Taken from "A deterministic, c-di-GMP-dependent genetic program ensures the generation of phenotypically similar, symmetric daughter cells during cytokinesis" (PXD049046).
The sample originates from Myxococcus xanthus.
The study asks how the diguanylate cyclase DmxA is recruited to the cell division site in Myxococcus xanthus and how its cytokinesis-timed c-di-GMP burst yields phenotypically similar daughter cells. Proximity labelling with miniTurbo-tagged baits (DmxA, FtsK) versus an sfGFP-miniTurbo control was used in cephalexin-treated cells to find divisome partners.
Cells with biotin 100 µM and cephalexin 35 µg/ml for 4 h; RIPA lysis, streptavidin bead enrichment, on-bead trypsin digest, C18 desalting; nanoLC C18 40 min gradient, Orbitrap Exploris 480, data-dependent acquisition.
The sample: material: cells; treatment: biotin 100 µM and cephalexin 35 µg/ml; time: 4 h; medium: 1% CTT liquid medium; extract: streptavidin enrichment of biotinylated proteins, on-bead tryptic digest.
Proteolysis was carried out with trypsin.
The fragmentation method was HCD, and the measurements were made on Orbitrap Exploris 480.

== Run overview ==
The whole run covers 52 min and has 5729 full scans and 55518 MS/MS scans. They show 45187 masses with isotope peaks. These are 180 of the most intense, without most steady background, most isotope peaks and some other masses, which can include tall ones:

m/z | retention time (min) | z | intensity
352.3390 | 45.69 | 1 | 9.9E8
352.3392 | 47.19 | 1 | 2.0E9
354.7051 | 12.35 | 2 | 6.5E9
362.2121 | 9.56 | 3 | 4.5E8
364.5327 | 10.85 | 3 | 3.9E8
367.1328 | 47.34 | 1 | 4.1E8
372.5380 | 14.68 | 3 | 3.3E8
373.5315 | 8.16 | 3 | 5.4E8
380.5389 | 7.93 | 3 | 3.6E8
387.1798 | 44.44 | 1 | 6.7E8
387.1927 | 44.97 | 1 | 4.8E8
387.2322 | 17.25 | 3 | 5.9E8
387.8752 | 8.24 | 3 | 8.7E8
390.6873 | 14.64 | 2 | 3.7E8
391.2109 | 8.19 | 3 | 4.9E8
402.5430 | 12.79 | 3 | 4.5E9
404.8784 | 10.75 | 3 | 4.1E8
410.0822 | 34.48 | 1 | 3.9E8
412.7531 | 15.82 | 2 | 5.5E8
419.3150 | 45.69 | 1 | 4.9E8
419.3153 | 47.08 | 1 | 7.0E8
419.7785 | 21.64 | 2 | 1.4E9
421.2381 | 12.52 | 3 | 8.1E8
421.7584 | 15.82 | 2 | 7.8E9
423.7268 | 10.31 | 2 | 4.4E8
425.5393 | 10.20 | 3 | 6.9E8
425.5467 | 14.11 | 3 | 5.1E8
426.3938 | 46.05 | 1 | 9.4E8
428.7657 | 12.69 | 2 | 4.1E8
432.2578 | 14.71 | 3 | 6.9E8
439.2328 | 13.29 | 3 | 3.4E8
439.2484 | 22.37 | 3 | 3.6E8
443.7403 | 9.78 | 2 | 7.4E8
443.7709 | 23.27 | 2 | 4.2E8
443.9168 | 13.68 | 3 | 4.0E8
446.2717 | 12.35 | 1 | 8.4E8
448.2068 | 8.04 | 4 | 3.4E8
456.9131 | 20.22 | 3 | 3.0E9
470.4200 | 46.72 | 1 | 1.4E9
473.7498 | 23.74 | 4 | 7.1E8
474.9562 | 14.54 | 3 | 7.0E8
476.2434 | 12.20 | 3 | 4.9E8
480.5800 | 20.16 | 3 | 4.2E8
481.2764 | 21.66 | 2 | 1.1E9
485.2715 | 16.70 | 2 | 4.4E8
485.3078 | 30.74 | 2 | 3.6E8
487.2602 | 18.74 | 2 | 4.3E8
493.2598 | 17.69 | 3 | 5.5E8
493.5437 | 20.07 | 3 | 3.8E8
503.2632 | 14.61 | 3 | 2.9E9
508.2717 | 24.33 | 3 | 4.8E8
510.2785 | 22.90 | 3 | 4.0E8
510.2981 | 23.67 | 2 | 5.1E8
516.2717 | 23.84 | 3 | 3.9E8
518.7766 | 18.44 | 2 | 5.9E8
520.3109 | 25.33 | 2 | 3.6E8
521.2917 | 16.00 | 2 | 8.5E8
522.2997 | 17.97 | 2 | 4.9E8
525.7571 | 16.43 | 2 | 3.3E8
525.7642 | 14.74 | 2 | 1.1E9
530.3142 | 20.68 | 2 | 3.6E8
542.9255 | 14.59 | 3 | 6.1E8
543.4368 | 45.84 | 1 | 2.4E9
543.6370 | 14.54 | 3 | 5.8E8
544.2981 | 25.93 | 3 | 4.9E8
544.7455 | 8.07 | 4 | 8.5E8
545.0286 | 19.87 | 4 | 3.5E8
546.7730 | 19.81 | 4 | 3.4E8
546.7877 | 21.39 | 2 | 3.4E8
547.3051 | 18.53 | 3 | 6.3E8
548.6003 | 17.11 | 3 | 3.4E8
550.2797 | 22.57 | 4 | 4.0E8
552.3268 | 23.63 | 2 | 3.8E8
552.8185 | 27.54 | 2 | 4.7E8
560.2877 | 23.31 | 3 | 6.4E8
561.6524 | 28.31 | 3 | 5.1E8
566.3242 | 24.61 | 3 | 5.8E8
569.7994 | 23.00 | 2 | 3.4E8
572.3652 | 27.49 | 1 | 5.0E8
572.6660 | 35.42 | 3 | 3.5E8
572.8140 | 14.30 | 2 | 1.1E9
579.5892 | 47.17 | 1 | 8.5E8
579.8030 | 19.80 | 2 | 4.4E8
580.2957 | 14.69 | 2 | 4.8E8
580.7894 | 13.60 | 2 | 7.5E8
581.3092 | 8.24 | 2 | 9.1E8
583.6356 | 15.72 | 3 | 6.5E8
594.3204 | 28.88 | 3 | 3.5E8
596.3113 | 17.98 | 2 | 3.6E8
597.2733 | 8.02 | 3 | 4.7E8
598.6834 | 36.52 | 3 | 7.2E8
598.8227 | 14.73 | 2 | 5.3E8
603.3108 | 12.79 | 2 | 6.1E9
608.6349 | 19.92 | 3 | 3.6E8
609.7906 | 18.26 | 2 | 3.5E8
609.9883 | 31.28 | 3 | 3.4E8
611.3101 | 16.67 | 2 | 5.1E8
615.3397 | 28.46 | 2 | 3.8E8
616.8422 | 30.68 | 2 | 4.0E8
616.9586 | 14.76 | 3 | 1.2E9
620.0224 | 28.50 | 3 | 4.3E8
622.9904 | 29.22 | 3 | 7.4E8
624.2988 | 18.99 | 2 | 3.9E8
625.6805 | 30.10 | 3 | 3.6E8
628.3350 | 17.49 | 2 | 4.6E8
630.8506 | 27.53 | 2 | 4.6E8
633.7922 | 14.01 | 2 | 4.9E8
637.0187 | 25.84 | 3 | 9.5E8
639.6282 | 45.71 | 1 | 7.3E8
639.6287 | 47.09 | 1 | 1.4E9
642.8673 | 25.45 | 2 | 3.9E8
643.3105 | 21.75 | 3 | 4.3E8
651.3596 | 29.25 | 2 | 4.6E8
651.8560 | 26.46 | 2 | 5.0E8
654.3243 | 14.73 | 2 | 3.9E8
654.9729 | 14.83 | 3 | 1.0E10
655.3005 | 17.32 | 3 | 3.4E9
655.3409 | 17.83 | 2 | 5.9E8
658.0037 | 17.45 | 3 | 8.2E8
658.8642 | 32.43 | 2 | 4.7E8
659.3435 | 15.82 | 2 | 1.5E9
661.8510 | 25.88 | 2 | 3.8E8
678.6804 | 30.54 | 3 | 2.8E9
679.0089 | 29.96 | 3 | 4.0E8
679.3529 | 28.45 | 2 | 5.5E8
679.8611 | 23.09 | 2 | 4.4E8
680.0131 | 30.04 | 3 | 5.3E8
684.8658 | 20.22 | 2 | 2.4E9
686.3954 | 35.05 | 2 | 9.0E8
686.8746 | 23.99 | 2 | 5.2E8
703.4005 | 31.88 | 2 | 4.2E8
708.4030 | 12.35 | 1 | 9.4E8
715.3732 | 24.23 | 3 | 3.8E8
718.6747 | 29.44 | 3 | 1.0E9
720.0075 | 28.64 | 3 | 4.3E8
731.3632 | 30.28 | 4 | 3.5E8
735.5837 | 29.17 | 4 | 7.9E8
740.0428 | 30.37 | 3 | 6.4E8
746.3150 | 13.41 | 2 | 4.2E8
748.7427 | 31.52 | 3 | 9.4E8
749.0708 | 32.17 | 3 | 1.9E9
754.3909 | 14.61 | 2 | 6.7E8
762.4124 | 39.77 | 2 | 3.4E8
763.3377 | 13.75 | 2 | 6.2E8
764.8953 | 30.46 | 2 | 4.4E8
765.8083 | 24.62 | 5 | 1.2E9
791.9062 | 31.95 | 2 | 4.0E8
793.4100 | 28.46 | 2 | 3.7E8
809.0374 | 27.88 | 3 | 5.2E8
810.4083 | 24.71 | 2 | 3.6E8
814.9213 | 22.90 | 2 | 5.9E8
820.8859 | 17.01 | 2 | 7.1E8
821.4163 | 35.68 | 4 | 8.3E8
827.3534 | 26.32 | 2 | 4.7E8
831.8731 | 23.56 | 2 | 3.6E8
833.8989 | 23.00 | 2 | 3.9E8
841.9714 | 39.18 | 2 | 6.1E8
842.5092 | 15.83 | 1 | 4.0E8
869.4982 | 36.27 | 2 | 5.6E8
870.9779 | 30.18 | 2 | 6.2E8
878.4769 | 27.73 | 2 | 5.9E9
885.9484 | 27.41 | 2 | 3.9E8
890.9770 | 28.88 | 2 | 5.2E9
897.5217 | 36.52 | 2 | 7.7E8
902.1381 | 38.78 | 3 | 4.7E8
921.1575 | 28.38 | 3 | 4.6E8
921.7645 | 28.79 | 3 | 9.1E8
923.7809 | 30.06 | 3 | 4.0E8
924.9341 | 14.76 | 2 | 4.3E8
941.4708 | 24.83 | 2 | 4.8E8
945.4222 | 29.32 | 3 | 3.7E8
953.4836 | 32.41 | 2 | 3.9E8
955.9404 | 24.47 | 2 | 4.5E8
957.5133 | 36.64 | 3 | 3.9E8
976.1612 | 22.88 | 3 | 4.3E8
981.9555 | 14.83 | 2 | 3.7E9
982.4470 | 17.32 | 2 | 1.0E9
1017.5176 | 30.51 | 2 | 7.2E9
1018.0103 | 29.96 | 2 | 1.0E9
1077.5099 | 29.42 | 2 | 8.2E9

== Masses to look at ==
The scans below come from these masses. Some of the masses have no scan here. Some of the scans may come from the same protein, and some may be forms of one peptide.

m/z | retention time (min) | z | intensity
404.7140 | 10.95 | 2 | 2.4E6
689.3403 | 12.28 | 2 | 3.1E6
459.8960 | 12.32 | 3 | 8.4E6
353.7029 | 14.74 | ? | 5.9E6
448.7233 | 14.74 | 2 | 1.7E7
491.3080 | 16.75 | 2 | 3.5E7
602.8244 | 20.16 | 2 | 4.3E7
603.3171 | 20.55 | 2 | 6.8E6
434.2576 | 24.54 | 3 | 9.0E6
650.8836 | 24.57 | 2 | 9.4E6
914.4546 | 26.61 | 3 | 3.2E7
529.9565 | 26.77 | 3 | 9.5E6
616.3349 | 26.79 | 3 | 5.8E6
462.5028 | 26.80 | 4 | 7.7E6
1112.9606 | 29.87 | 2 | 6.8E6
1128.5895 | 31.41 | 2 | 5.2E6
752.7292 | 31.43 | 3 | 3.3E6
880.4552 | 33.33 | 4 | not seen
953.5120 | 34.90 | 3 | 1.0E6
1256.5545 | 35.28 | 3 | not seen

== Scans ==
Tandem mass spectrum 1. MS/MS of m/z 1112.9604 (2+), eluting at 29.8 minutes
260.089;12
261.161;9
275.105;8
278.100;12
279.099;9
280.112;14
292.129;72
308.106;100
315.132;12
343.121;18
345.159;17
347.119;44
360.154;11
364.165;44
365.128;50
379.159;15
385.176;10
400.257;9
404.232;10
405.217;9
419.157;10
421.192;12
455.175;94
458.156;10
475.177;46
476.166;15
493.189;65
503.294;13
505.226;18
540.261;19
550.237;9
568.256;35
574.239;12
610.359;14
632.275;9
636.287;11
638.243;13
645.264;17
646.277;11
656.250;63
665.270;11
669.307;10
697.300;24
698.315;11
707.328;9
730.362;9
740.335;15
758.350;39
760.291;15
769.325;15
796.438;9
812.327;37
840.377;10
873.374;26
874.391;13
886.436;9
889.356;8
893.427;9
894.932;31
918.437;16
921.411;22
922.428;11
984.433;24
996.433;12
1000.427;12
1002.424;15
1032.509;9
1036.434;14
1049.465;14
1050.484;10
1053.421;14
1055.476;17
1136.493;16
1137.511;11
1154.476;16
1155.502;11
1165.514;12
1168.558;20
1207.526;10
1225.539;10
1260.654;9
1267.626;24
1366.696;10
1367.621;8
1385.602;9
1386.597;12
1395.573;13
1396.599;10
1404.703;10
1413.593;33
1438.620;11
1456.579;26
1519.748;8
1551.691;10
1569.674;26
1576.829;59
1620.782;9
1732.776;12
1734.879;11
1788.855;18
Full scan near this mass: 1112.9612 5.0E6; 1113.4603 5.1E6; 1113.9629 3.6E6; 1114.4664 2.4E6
Assignments: 278.100: y3 +GSD, 365.128: y4 +S, 493.189: y5 +Q, 656.250: y6 +Y, 769.325: y7 +L, 840.377: y8 +A, 1413.593: y14, 308.106: b2 +FC[Carbamidomethyl], 455.175: b3 +F, 568.256: b4 +I, 697.300: b5 +E, 812.327: b6 +D, 1053.421: b9 +PSG, 1154.476: b10 +T, 1225.539: b11 +A, 1456.579: b13 +C[Carbamidomethyl]A, 1569.674: b14 +L, 260.089: y3-H2O, 347.119: y4-H2O, 475.177: y5-H2O, 476.166: y5-NH3, 638.243: y6-H2O, 1395.573: y14-H2O, 1136.493: b10-H2O, 1207.526: b11-H2O, 1551.691: b14-H2O, 280.112: a2, 540.261: a4, 669.307: a5, 261.161: FI internal, 345.159: C[Carbamidomethyl]AL internal, 379.159: YQS internal, 421.192: C[Carbamidomethyl]FI internal, 505.226: FIED internal
Hits:
  FC[Carbamidomethyl]FIEDPSGTAC[Carbamidomethyl]ALYQSGSD (99%)
Probably mixed in: YQAEGTPLVVLAGAEYGTGSSR, charge 2, m/z 1113.55; its peaks: 292.129: b2, 984.433: y10, 1055.476: y11, 1168.558: y12, 1267.626: y13, 1366.696: y14, 1576.829: y16

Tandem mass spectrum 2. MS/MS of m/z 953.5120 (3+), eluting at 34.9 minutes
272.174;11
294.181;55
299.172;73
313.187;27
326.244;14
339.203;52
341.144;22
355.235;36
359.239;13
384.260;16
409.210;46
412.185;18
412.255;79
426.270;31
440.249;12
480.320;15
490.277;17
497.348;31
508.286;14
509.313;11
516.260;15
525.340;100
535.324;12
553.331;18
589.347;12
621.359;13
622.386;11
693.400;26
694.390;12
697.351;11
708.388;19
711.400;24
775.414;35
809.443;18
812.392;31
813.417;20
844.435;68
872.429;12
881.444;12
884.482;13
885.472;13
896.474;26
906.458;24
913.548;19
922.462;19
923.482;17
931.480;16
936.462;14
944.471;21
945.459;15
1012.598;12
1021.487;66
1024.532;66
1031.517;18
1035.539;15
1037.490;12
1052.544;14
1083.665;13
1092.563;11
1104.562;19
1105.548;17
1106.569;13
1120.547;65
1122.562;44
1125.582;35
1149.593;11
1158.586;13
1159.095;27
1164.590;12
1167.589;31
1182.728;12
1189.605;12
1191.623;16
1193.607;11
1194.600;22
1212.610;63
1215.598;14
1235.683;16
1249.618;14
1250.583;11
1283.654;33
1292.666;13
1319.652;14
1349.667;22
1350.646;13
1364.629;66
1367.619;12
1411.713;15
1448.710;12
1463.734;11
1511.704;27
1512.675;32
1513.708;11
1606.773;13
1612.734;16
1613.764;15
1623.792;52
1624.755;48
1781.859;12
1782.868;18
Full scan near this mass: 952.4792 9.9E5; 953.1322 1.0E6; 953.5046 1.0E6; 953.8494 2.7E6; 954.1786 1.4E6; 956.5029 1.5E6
Assignments: 294.181: y2 +FK, 409.210: y3 +D, 621.359: y5 +LV, 708.388: y6 +S, 809.443: y7 +T, 896.474: y8 +S, 1024.532: y10 +AG, 1125.582: y11 +T, 1212.610: y12 +S, 1283.654: y13 +A, 1411.713: y14 +Q, 1623.792: y16 +PD, 812.392: y16^2, 1781.859: y18 +GT, 1167.589: y23^2, 299.172: b3 +VAQ, 412.255: b4 +L, 525.340: b5 +L, 622.386: b6 +P, 936.462: y9-NH3, 1194.600: y12-H2O, 697.351: y14-H2O^2, 1606.773: y16-NH3, 1158.586: y23-H2O^2, 1159.095: y23-NH3^2, 384.260: a4, 497.348: a5, 313.187: AQL internal, 339.203: PLQ internal, 341.144: PDQ internal, 355.235: QLL internal, 412.185: PDQA internal, 426.270: AQLL internal, 440.249: PLQT internal, 553.331: PLQTL internal, 1782.868: y18 M+1
Hits:
  VAQLLPLQTLGTPDQASTAGSTSLVDFK (99%)

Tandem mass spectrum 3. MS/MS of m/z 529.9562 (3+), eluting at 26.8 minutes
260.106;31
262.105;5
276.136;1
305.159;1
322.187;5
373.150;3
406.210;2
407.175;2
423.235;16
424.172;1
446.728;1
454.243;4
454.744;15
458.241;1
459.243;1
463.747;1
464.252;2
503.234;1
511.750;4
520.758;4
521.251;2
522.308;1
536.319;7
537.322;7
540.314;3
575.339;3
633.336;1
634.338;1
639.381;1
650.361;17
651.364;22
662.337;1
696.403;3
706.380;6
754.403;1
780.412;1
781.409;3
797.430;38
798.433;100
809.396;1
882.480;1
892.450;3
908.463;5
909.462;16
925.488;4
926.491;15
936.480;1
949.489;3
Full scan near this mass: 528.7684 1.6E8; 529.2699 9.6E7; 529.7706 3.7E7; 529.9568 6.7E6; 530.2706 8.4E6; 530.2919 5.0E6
Assignments: 575.339: y5, 706.380: y6 +M, 892.450: y7 +W, 446.728: y7^2, 949.489: y8 +G, 540.314: b6, 639.381: b7 +V, 696.403: b8 +G, 882.480: b9 +W, 522.308: b6-H2O
Hits:
  KPAVGSVGWMDLTVK (90%)
Probably mixed in: MQFNITFR, charge 2, m/z 528.77; its peaks: 260.106: b2, 322.187: y2, 407.175: b3, 423.235: y3, 536.319: y4, 650.361: y5, 797.430: y6, 925.488: y7

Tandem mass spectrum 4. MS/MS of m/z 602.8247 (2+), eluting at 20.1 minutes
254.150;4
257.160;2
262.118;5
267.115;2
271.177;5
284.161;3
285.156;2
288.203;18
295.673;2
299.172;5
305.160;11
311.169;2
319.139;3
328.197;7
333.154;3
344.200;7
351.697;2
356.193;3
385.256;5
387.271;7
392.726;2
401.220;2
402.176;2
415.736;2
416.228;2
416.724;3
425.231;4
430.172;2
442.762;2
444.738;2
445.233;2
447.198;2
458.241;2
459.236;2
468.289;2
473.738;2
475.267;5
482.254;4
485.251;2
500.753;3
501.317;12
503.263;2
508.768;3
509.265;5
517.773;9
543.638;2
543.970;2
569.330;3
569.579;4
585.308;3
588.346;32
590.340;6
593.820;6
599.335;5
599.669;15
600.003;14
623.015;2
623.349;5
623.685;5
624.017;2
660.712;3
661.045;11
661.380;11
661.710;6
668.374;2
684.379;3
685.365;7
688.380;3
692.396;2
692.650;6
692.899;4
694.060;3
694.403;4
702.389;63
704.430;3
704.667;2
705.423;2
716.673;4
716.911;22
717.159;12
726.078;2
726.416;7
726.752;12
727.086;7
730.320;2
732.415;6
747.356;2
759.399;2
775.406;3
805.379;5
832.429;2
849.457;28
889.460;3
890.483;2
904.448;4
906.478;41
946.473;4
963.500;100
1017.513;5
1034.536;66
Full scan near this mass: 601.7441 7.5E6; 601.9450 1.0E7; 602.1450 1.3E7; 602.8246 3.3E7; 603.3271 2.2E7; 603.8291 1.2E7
Assignments: 288.203: y2 +IR, 387.271: y3 +V, 501.317: y4 +N, 588.346: y5 +S, 702.389: y6 +N, 351.697: y6^2, 849.457: y7 +F, 425.231: y7^2, 906.478: y8 +G, 963.500: y9 +G, 482.254: y9^2, 1034.536: y10 +A, 517.773: y10^2, 299.172: b4, 356.193: b5 +G, 503.263: b6 +F, 271.177: y2-NH3, 684.379: y6-H2O, 685.365: y6-NH3, 832.429: y7-NH3, 416.228: y7-H2O^2, 889.460: y8-NH3, 444.738: y8-H2O^2, 445.233: y8-NH3^2, 946.473: y9-NH3, 473.738: y9-NH3^2, 1017.513: y10-NH3, 508.768: y10-H2O^2, 485.251: b6-H2O, 328.197: a5, 475.267: a6, 593.820: precursor-H2O^2, 262.118: FN internal, 319.139: GFN internal, 333.154: AGGF internal
Hits:
  GLAGGFNSNVIR (99%)

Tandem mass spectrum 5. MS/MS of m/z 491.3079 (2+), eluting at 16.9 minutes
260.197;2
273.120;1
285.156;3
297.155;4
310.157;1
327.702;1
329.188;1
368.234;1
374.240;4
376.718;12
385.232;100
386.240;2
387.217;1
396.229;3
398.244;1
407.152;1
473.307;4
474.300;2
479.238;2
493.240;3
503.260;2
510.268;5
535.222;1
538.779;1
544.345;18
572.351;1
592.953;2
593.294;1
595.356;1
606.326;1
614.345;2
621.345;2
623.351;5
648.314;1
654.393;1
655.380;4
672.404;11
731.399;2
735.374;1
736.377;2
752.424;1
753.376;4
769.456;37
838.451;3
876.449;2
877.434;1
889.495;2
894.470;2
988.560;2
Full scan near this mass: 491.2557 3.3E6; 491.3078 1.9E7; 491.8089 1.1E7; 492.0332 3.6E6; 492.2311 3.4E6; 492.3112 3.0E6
Assignments: 260.197: y2 +IK, 374.240: y3 +N, 473.307: y4 +V, 544.345: y5 +A, 672.404: y6 +Q, 769.456: y7 +P, 385.232: y7^2, 655.380: y6-NH3, 752.424: y7-NH3, 376.718: y7-NH3^2, 285.156: AVN internal, 297.155: PQA internal, 510.268: PQAVN internal, 623.351: PQAVNI internal
Hits:
  LVPQAVNIK (99%)

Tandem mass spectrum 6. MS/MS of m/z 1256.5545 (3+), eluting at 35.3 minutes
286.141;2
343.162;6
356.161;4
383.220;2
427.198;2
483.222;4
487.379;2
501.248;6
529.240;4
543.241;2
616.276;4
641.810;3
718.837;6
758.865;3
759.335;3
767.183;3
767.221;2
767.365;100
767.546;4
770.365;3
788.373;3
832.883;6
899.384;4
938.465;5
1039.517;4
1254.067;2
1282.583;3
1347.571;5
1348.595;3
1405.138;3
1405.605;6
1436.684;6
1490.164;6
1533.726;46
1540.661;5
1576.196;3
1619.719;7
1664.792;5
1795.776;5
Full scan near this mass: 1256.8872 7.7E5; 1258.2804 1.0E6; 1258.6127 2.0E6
Assignments: 383.220: y3 +HAR, 543.241: y4 +C[Carbamidomethyl], 770.365: y7 +GGI, 938.465: y9 +PA, 1039.517: y10 +T, 1282.583: y13 +GGE, 641.810: y13^2, 1436.684: y15 +PG, 718.837: y15^2, 1533.726: y16 +P, 767.365: y16^2, 1664.792: y17 +M, 832.883: y17^2, 1795.776: y18 +M, 1347.571: y26^2, 1490.164: y29^2 +GLD, 1540.661: y30^2 +T, 1576.196: y31^2 +A, 1619.719: y32^2 +S, 286.141: b3 +DVA, 343.162: b4 +G, 529.240: b5 +W, 616.276: b6 +S, 788.373: b8 +AT, 758.865: y16-NH3^2, 501.248: a5
Hits:
  DVAGWSATGLDMGGYEDFVMMPPGGGETPAGGIC[Carbamidomethyl]HAR at M+1 (90%)

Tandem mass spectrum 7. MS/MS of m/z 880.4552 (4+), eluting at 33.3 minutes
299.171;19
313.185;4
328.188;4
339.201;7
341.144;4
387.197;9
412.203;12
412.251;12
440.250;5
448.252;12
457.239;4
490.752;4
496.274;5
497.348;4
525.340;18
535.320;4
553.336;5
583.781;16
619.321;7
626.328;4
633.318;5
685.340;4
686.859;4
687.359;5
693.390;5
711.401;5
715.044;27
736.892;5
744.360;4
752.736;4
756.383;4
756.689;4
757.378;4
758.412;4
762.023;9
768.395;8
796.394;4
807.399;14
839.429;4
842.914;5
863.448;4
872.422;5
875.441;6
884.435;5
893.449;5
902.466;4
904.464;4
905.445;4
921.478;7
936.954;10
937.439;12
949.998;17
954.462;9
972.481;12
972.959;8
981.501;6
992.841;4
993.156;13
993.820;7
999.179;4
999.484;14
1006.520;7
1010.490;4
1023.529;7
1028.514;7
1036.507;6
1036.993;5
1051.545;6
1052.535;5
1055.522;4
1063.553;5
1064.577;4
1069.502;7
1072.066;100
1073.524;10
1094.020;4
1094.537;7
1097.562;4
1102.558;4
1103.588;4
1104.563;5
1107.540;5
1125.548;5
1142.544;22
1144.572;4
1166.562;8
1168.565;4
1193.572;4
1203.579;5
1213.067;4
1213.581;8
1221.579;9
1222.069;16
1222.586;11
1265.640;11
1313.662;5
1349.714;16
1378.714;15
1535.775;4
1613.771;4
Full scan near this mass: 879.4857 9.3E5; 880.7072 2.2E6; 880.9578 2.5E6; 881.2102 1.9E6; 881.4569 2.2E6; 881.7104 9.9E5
Relative to scan 2, this peptide measures about 660.28 Da heavier. Shared peaks include that scan's b3, b4 and b5. Shifted by that mass, divided by the ion's charge: that scan's y2 to 954.462 (y7 here), y3 to 1069.502 (y8 here), y16^2 to 1142.544 (y21^2 here).
Assignments: 387.197: y3 +PDR, 807.399: y6 +KYE, 954.462: y7 +F, 1069.502: y8 +D, 1168.565: y9 +V, 1613.771: y14, 842.914: y15^2 +A, 893.449: y16^2 +T, 936.954: y17^2 +S, 972.481: y18^2 +A, 1036.507: y19^2 +Q, 1094.020: y20^2 +D, 1142.544: y21^2 +P, 762.023: y21^3, 1221.579: y23^2 +GT, 299.171: b3 +VAQ, 412.251: b4 +L, 525.340: b5 +L, 937.439: y7-NH3, 884.435: y16-H2O^2, 1213.067: y23-NH3^2, 497.348: a5, 328.188: LVD internal, 339.201: PLQ internal, 341.144: PDQ internal, 440.250: PLQT internal, 553.336: PLQTL internal
Hits:
  VAQLLPLQTLGTPDQASTAGSTSLVDFKYEPDR (99%)

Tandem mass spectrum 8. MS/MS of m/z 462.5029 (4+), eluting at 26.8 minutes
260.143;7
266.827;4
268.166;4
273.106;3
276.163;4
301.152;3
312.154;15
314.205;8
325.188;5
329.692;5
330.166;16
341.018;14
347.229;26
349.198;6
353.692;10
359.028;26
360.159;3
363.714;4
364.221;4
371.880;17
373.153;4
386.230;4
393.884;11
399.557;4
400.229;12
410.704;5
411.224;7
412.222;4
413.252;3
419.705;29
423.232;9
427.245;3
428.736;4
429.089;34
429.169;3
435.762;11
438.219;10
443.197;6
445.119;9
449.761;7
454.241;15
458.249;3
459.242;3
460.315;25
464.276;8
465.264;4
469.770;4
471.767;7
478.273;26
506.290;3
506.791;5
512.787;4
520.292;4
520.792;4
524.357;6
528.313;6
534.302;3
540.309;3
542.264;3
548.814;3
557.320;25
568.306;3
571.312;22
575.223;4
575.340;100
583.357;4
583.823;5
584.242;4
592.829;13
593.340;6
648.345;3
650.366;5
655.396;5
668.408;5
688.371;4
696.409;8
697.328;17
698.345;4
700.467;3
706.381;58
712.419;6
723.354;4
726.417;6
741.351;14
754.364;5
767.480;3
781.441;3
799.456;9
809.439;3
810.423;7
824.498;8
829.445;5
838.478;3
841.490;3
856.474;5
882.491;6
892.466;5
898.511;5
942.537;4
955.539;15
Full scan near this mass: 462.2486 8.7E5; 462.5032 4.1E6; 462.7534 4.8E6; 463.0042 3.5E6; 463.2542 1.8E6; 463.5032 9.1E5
Compared with scan 3, this peptide measures about 259.14 Da heavier. Recurring here: scan 3's y5, y6 and y7. Shifted by that mass: scan 3's b6 to 799.456 (b8 here), b7 to 898.511 (b9 here), b8 to 955.539 (b10 here).
Assignments: 347.229: y3 +TVK, 460.315: y4 +L, 575.340: y5 +D, 706.381: y6 +M, 353.692: y6^2, 892.466: y7 +W, 260.143: b2 +MK, 655.396: b6, 712.419: b7 +G, 799.456: b8 +S, 400.229: b8^2, 898.511: b9 +V, 449.761: b9^2, 955.539: b10 +G, 478.273: b10^2, 571.312: b11^2 +W, 688.371: y6-H2O, 438.219: y7-NH3^2, 781.441: b8-H2O, 458.249: precursor-NH3^4, 268.166: PAV internal, 301.152: GSVG internal, 312.154: DLT-H2O internal, 314.205: LTV internal, 325.188: PAVG internal, 330.166: DLT internal, 360.159: MDL internal, 412.222: PAVGS internal
Hits:
  MKKPAVGSVGWMDLTVK (99%)

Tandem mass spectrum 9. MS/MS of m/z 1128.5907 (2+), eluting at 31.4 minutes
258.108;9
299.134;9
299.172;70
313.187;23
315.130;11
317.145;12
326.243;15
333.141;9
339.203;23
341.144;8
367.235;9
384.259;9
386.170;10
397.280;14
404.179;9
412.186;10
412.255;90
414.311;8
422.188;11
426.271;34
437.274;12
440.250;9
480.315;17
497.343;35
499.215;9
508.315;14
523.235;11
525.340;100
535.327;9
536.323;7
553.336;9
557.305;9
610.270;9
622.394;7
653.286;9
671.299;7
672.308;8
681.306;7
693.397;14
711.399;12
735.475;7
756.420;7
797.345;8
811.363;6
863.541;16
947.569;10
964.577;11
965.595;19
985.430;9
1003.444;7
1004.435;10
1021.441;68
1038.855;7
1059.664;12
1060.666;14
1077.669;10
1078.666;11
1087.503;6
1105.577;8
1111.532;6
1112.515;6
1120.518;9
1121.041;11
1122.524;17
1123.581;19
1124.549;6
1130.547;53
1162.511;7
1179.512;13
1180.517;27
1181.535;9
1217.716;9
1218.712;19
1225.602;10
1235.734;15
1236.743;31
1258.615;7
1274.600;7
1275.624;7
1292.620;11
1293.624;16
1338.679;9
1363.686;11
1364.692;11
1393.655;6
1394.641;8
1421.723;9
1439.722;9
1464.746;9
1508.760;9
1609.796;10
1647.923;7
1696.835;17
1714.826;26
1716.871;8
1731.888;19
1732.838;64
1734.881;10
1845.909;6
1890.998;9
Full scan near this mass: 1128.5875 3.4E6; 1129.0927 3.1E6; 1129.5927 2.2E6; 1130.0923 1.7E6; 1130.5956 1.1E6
Against scan 2, the neutral mass is about 602.35 Da lighter. Shared peaks include scan 2's b3, b4, b5 and b6. Moved by the same mass: scan 2's y10 to 422.188 (y5 here), y11 to 523.235 (y6 here), y12 to 610.270 (y7 here), y13 to 681.306 (y8 here), y16 to 1021.441 (y11 here).
Assignments: 422.188: y5, 523.235: y6 +T, 610.270: y7 +S, 681.306: y8 +A, 1021.441: y11 +PDQ, 1179.512: y13 +GT, 1393.655: y15 +TL, 299.172: b3 +VAQ, 412.255: b4 +L, 525.340: b5 +L, 622.394: b6 +P, 735.475: b7 +L, 863.541: b8 +Q, 964.577: b9 +T, 1077.669: b10 +L, 1235.734: b12 +GT, 333.141: y4-H2O, 404.179: y5-H2O, 1003.444: y11-H2O, 1274.600: y14-H2O, 1714.826: y18-NH3, 508.315: b5-NH3, 1059.664: b10-H2O, 1217.716: b12-H2O, 1218.712: b12-NH3, 384.259: a4, 497.343: a5, 313.187: AQL internal, 315.130: DQA internal, 317.145: STAG internal, 339.203: PLQ internal, 341.144: PDQ internal, 412.186: PDQA internal, 426.271: AQLL internal, 440.250: PLQT internal, 499.215: PDQAS internal, 553.336: PLQTL internal, 1060.666: b10-H2O M+1, 1078.666: b10 M+1
Hits:
  VAQLLPLQTLGTPDQASTAGSTS (99%)

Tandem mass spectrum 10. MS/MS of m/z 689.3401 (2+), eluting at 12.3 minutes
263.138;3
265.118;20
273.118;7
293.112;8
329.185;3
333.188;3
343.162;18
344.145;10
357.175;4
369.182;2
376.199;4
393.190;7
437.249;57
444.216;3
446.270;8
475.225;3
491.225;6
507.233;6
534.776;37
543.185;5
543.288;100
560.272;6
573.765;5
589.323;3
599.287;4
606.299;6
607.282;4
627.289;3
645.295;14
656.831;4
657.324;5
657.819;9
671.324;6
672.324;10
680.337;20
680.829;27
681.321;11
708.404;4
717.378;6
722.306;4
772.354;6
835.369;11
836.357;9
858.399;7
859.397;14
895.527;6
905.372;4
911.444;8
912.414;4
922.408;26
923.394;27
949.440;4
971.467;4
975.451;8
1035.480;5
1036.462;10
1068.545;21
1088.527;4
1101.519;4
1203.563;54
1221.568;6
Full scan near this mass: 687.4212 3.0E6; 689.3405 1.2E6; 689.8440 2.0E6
Assignments: 589.323: y5, 717.378: y6 +Q, 437.249: y7^2 +R, 543.288: y9^2 +PD, 293.112: b2 +YE, 975.451: b8, 1088.527: b9 +L, 1203.563: b10 +D, 273.118: y2-NH3, 1068.545: y9-NH3, 534.776: y9-NH3^2, 599.287: y10-NH3^2, 265.118: a2, 680.337: precursor-H2O^2, 680.829: precursor-NH3^2
Hits:
  YEPDRQSVLDR (99%)
Probably mixed in: VDQLSNDVNAM[Oxidation]R, charge 2, m/z 689.32; its peaks: 343.162: b3, 393.190: y3, 507.233: y4, 606.299: y5, 835.369: y7, 1035.480: y9

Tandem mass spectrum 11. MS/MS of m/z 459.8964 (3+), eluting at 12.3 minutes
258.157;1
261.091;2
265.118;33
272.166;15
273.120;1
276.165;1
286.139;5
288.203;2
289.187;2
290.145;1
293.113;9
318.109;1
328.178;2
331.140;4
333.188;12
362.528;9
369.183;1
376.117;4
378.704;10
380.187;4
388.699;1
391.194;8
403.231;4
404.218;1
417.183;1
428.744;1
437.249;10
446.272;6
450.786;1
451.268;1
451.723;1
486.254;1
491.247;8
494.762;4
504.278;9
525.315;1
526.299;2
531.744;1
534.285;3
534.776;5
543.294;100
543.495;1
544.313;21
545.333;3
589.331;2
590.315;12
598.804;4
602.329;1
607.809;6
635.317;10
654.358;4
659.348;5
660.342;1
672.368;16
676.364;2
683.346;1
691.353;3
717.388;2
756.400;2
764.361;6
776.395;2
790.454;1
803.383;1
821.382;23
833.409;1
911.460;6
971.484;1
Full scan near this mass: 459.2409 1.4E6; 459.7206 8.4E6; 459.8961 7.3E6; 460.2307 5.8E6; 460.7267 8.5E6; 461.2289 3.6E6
The same neutral mass as scan 10, at another charge and at about the same time. Recurring here: scan 10's b2, y5, y6, y7^2 and y9^2.
Assignments: 290.145: y2 +DR, 403.231: y3 +L, 589.331: y5 +SV, 717.388: y6 +Q, 437.249: y7^2 +R, 494.762: y8^2 +D, 543.294: y9^2 +P, 362.528: y9^3, 607.809: y10^2 +E, 293.113: b2 +YE, 273.120: y2-NH3, 971.484: y8-NH3, 486.254: y8-NH3^2, 534.285: y9-H2O^2, 534.776: y9-NH3^2, 598.804: y10-H2O^2, 265.118: a2, 683.346: PDRQSV internal
Hits:
  YEPDRQSVLDR (99%)
Probably mixed in: VGEMISER, charge 2, m/z 460.73; its peaks: 286.139: b3, 391.194: y3, 417.183: b4, 504.278: y4, 635.317: y5, 764.361: y6, 821.382: y7

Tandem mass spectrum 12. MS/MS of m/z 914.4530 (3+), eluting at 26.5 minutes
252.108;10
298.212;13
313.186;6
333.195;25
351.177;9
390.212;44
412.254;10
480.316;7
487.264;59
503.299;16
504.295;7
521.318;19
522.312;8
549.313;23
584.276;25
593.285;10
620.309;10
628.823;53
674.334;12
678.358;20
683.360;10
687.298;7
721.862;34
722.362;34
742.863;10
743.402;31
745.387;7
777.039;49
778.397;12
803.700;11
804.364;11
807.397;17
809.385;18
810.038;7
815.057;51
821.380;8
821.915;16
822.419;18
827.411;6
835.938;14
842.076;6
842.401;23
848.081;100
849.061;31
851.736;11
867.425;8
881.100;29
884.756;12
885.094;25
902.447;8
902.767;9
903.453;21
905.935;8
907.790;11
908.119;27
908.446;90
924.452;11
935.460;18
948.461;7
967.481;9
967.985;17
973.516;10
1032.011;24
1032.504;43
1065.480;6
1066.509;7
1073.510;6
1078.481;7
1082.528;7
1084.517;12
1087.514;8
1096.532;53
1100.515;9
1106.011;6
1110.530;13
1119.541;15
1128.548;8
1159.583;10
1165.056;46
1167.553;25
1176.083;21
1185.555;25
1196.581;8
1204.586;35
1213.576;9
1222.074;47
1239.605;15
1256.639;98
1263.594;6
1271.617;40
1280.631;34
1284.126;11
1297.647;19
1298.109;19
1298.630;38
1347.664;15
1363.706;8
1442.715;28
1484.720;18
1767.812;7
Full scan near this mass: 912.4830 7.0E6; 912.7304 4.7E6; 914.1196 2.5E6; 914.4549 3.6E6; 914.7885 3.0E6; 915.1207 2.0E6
Assignments: -
Hits: unidentified
Seems to contain ions of: VVVNHEEQYSIWPADRENALGWK, charge 3, m/z 914.12; its peaks: 298.212: b3, 333.195: y2, 390.212: y3, 412.254: b4, 503.299: y4, 549.313: b5, 678.358: b6, 807.397: b7, 935.460: b8, 973.516: y8, 1159.583: y10, 1185.555: b10, 1256.639: y11, 1298.630: b11, 1442.715: y12, 1484.720: b12

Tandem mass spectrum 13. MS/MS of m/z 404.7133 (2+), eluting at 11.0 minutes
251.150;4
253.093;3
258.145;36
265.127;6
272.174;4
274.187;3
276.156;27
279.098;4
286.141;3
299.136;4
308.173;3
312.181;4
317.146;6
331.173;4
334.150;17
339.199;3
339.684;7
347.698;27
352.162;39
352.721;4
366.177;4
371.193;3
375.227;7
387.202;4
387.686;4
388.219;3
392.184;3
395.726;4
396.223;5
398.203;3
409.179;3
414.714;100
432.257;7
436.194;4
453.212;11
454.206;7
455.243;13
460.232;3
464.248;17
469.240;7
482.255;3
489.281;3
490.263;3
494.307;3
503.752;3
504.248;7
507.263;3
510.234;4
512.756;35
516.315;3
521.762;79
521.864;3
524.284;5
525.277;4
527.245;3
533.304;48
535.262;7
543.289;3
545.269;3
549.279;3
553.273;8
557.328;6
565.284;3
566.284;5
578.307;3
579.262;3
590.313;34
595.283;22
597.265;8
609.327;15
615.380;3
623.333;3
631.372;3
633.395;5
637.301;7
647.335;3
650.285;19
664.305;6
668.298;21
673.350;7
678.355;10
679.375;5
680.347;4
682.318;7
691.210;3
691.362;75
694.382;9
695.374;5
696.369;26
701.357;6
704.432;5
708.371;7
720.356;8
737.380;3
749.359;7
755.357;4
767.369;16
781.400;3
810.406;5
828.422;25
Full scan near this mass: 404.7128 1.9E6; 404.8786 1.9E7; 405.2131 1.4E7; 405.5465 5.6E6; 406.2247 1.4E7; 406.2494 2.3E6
Assignments: 276.156: y2 +EK, 375.227: y3 +V, 609.327: y5 +AY, 737.380: y6 +Q, 258.145: y2-H2O, 720.356: y6-NH3
Hits:
  AQAYVEK (45%)
  none of these (55%)
Probably mixed in: GIDVHTGSAVEK, charge 3, m/z 404.88; its peaks: 286.141: b3, 590.313: y6, 691.362: y7, 767.369: b8, 828.422: y8

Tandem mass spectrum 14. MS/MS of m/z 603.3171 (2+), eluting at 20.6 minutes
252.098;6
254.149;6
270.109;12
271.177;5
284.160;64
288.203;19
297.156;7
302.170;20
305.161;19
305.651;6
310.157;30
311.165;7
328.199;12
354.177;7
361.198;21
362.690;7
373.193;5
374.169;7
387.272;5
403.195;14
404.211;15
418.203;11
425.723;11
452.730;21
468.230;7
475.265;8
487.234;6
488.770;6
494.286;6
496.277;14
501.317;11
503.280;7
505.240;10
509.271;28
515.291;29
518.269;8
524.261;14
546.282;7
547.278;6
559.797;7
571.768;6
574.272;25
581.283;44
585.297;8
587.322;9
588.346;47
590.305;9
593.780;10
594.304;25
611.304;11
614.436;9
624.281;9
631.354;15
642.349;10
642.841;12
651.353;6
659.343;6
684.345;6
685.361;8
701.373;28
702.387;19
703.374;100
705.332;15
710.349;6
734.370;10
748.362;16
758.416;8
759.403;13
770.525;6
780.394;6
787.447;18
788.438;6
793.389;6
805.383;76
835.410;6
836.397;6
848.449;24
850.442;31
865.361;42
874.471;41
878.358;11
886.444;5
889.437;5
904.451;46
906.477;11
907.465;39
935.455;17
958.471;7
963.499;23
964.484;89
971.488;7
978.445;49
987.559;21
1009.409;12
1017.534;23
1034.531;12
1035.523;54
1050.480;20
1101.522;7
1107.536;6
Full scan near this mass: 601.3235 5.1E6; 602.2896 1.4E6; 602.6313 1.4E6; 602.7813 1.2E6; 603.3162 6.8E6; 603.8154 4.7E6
Against scan 4, this peptide measures about 0.98 Da heavier. The peaks in common include scan 4's y2, y3, y4 and y5. Moved by the same mass, divided by the ion's charge: scan 4's y6 to 703.374, y7 to 850.442, y7^2 to 425.723, y8 to 907.465, y9 to 964.484.
Assignments: 288.203: y2 +IR, 387.272: y3 +V, 501.317: y4 +N, 588.346: y5 +S, 703.374: y6 +N[Deamidated], 850.442: y7 +F, 425.723: y7^2, 907.465: y8 +G, 964.484: y9 +G, 1035.523: y10 +A, 518.269: y10^2, 271.177: y2-NH3, 685.361: y6-H2O
Hits:
  GLAGGFN[Deamidated]SNVIR (99%)
Probably mixed in: STLVGHDTFTK, charge 2, m/z 603.31; its peaks: 302.170: b3, 496.277: y4, 611.304: y5, 710.349: b7, 748.362: y6, 805.383: y7, 904.451: y8, 1017.534: y9

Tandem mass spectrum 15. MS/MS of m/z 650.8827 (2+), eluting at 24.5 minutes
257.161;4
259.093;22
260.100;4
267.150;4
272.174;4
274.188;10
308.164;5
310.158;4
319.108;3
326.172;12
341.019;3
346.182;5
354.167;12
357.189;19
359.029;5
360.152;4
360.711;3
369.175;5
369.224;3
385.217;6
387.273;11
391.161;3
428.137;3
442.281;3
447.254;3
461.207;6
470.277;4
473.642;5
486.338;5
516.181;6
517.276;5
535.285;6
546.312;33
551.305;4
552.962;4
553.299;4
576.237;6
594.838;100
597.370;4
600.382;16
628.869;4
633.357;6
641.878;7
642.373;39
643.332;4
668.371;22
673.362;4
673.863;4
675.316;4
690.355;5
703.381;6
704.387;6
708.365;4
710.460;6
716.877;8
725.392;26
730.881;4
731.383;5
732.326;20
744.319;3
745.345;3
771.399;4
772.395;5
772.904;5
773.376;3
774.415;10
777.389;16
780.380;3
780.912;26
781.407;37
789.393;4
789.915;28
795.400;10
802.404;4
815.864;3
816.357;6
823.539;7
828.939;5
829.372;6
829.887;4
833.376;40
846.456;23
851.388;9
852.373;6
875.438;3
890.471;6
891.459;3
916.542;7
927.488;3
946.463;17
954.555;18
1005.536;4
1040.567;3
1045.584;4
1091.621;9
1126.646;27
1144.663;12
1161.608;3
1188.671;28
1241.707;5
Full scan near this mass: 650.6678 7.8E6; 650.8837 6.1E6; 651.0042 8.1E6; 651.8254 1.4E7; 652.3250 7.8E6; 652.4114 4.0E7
Assignments: 704.387: y6, 916.542: y8 +LV, 1045.584: y9 +E, 1144.663: y10 +V, 385.217: b3 +RVE, 597.370: b5 +LV, 710.460: b6 +L, 823.539: b7 +L, 1126.646: b10 +TSD, 360.152: y3-NH3, 641.878: precursor-H2O^2, 642.373: precursor-NH3^2
Hits:
  RVELVLLTSDR (90%)
Probably mixed in: LGWLTGVDDNGR, charge 2, m/z 651.83; its peaks: 346.182: y3, 357.189: b3, 461.207: y4, 470.277: b4, 576.237: y5, 732.326: y7, 833.376: y8

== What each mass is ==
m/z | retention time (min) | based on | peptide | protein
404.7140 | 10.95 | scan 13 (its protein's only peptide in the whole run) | AQAYVEK (only a guess) | Sulfate transporter subunit (A0AAE6KTW5), if the peptide is right (rests on one peptide)
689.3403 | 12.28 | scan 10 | YEPDRQSVLDR | atpG
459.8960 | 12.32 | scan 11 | YEPDRQSVLDR | atpG
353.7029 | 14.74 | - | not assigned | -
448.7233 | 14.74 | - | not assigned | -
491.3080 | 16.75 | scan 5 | LVPQAVNIK | atpG
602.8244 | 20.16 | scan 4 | GLAGGFNSNVIR | atpG
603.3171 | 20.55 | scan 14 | GLAGGFN[Deamidated]SNVIR | atpG
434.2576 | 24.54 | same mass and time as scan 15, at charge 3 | RVELVLLTSDR | atpG
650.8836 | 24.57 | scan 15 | RVELVLLTSDR | atpG
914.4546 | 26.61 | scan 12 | not assigned | -
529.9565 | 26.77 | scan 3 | KPAVGSVGWMDLTVK | VOC domain-containing protein (Q8VQX7)
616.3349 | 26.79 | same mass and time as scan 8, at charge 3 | MKKPAVGSVGWMDLTVK | VOC domain-containing protein (Q8VQX7)
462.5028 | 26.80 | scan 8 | MKKPAVGSVGWMDLTVK | VOC domain-containing protein (Q8VQX7)
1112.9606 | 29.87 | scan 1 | FC[Carbamidomethyl]FIEDPSGTAC[Carbamidomethyl]ALYQSGSD | VOC domain-containing protein (Q8VQX7)
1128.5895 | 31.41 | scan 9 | VAQLLPLQTLGTPDQASTAGSTS | atpG
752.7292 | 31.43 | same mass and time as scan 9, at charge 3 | VAQLLPLQTLGTPDQASTAGSTS | atpG
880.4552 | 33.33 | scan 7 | VAQLLPLQTLGTPDQASTAGSTSLVDFKYEPDR | atpG
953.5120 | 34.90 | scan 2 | VAQLLPLQTLGTPDQASTAGSTSLVDFK | atpG
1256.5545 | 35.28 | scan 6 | DVAGWSATGLDMGGYEDFVMMPPGGGETPAGGIC[Carbamidomethyl]HAR at M+1 | VOC domain-containing protein (Q8VQX7)

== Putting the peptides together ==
- Scans 1, 3, 6 and 8: 4 peptides of VOC domain-containing protein (Q8VQX7). These scans cover residues 1-17, 28-64 and 110-129 of its 129 residues.
- Scans 2, 4, 5, 7, 9, 10, 11, 14 and 15: 7 peptides of ATP synthase gamma chain (atpG, Q1CX34). These scans cover residues 77-99 and 186-233 of its 294 residues.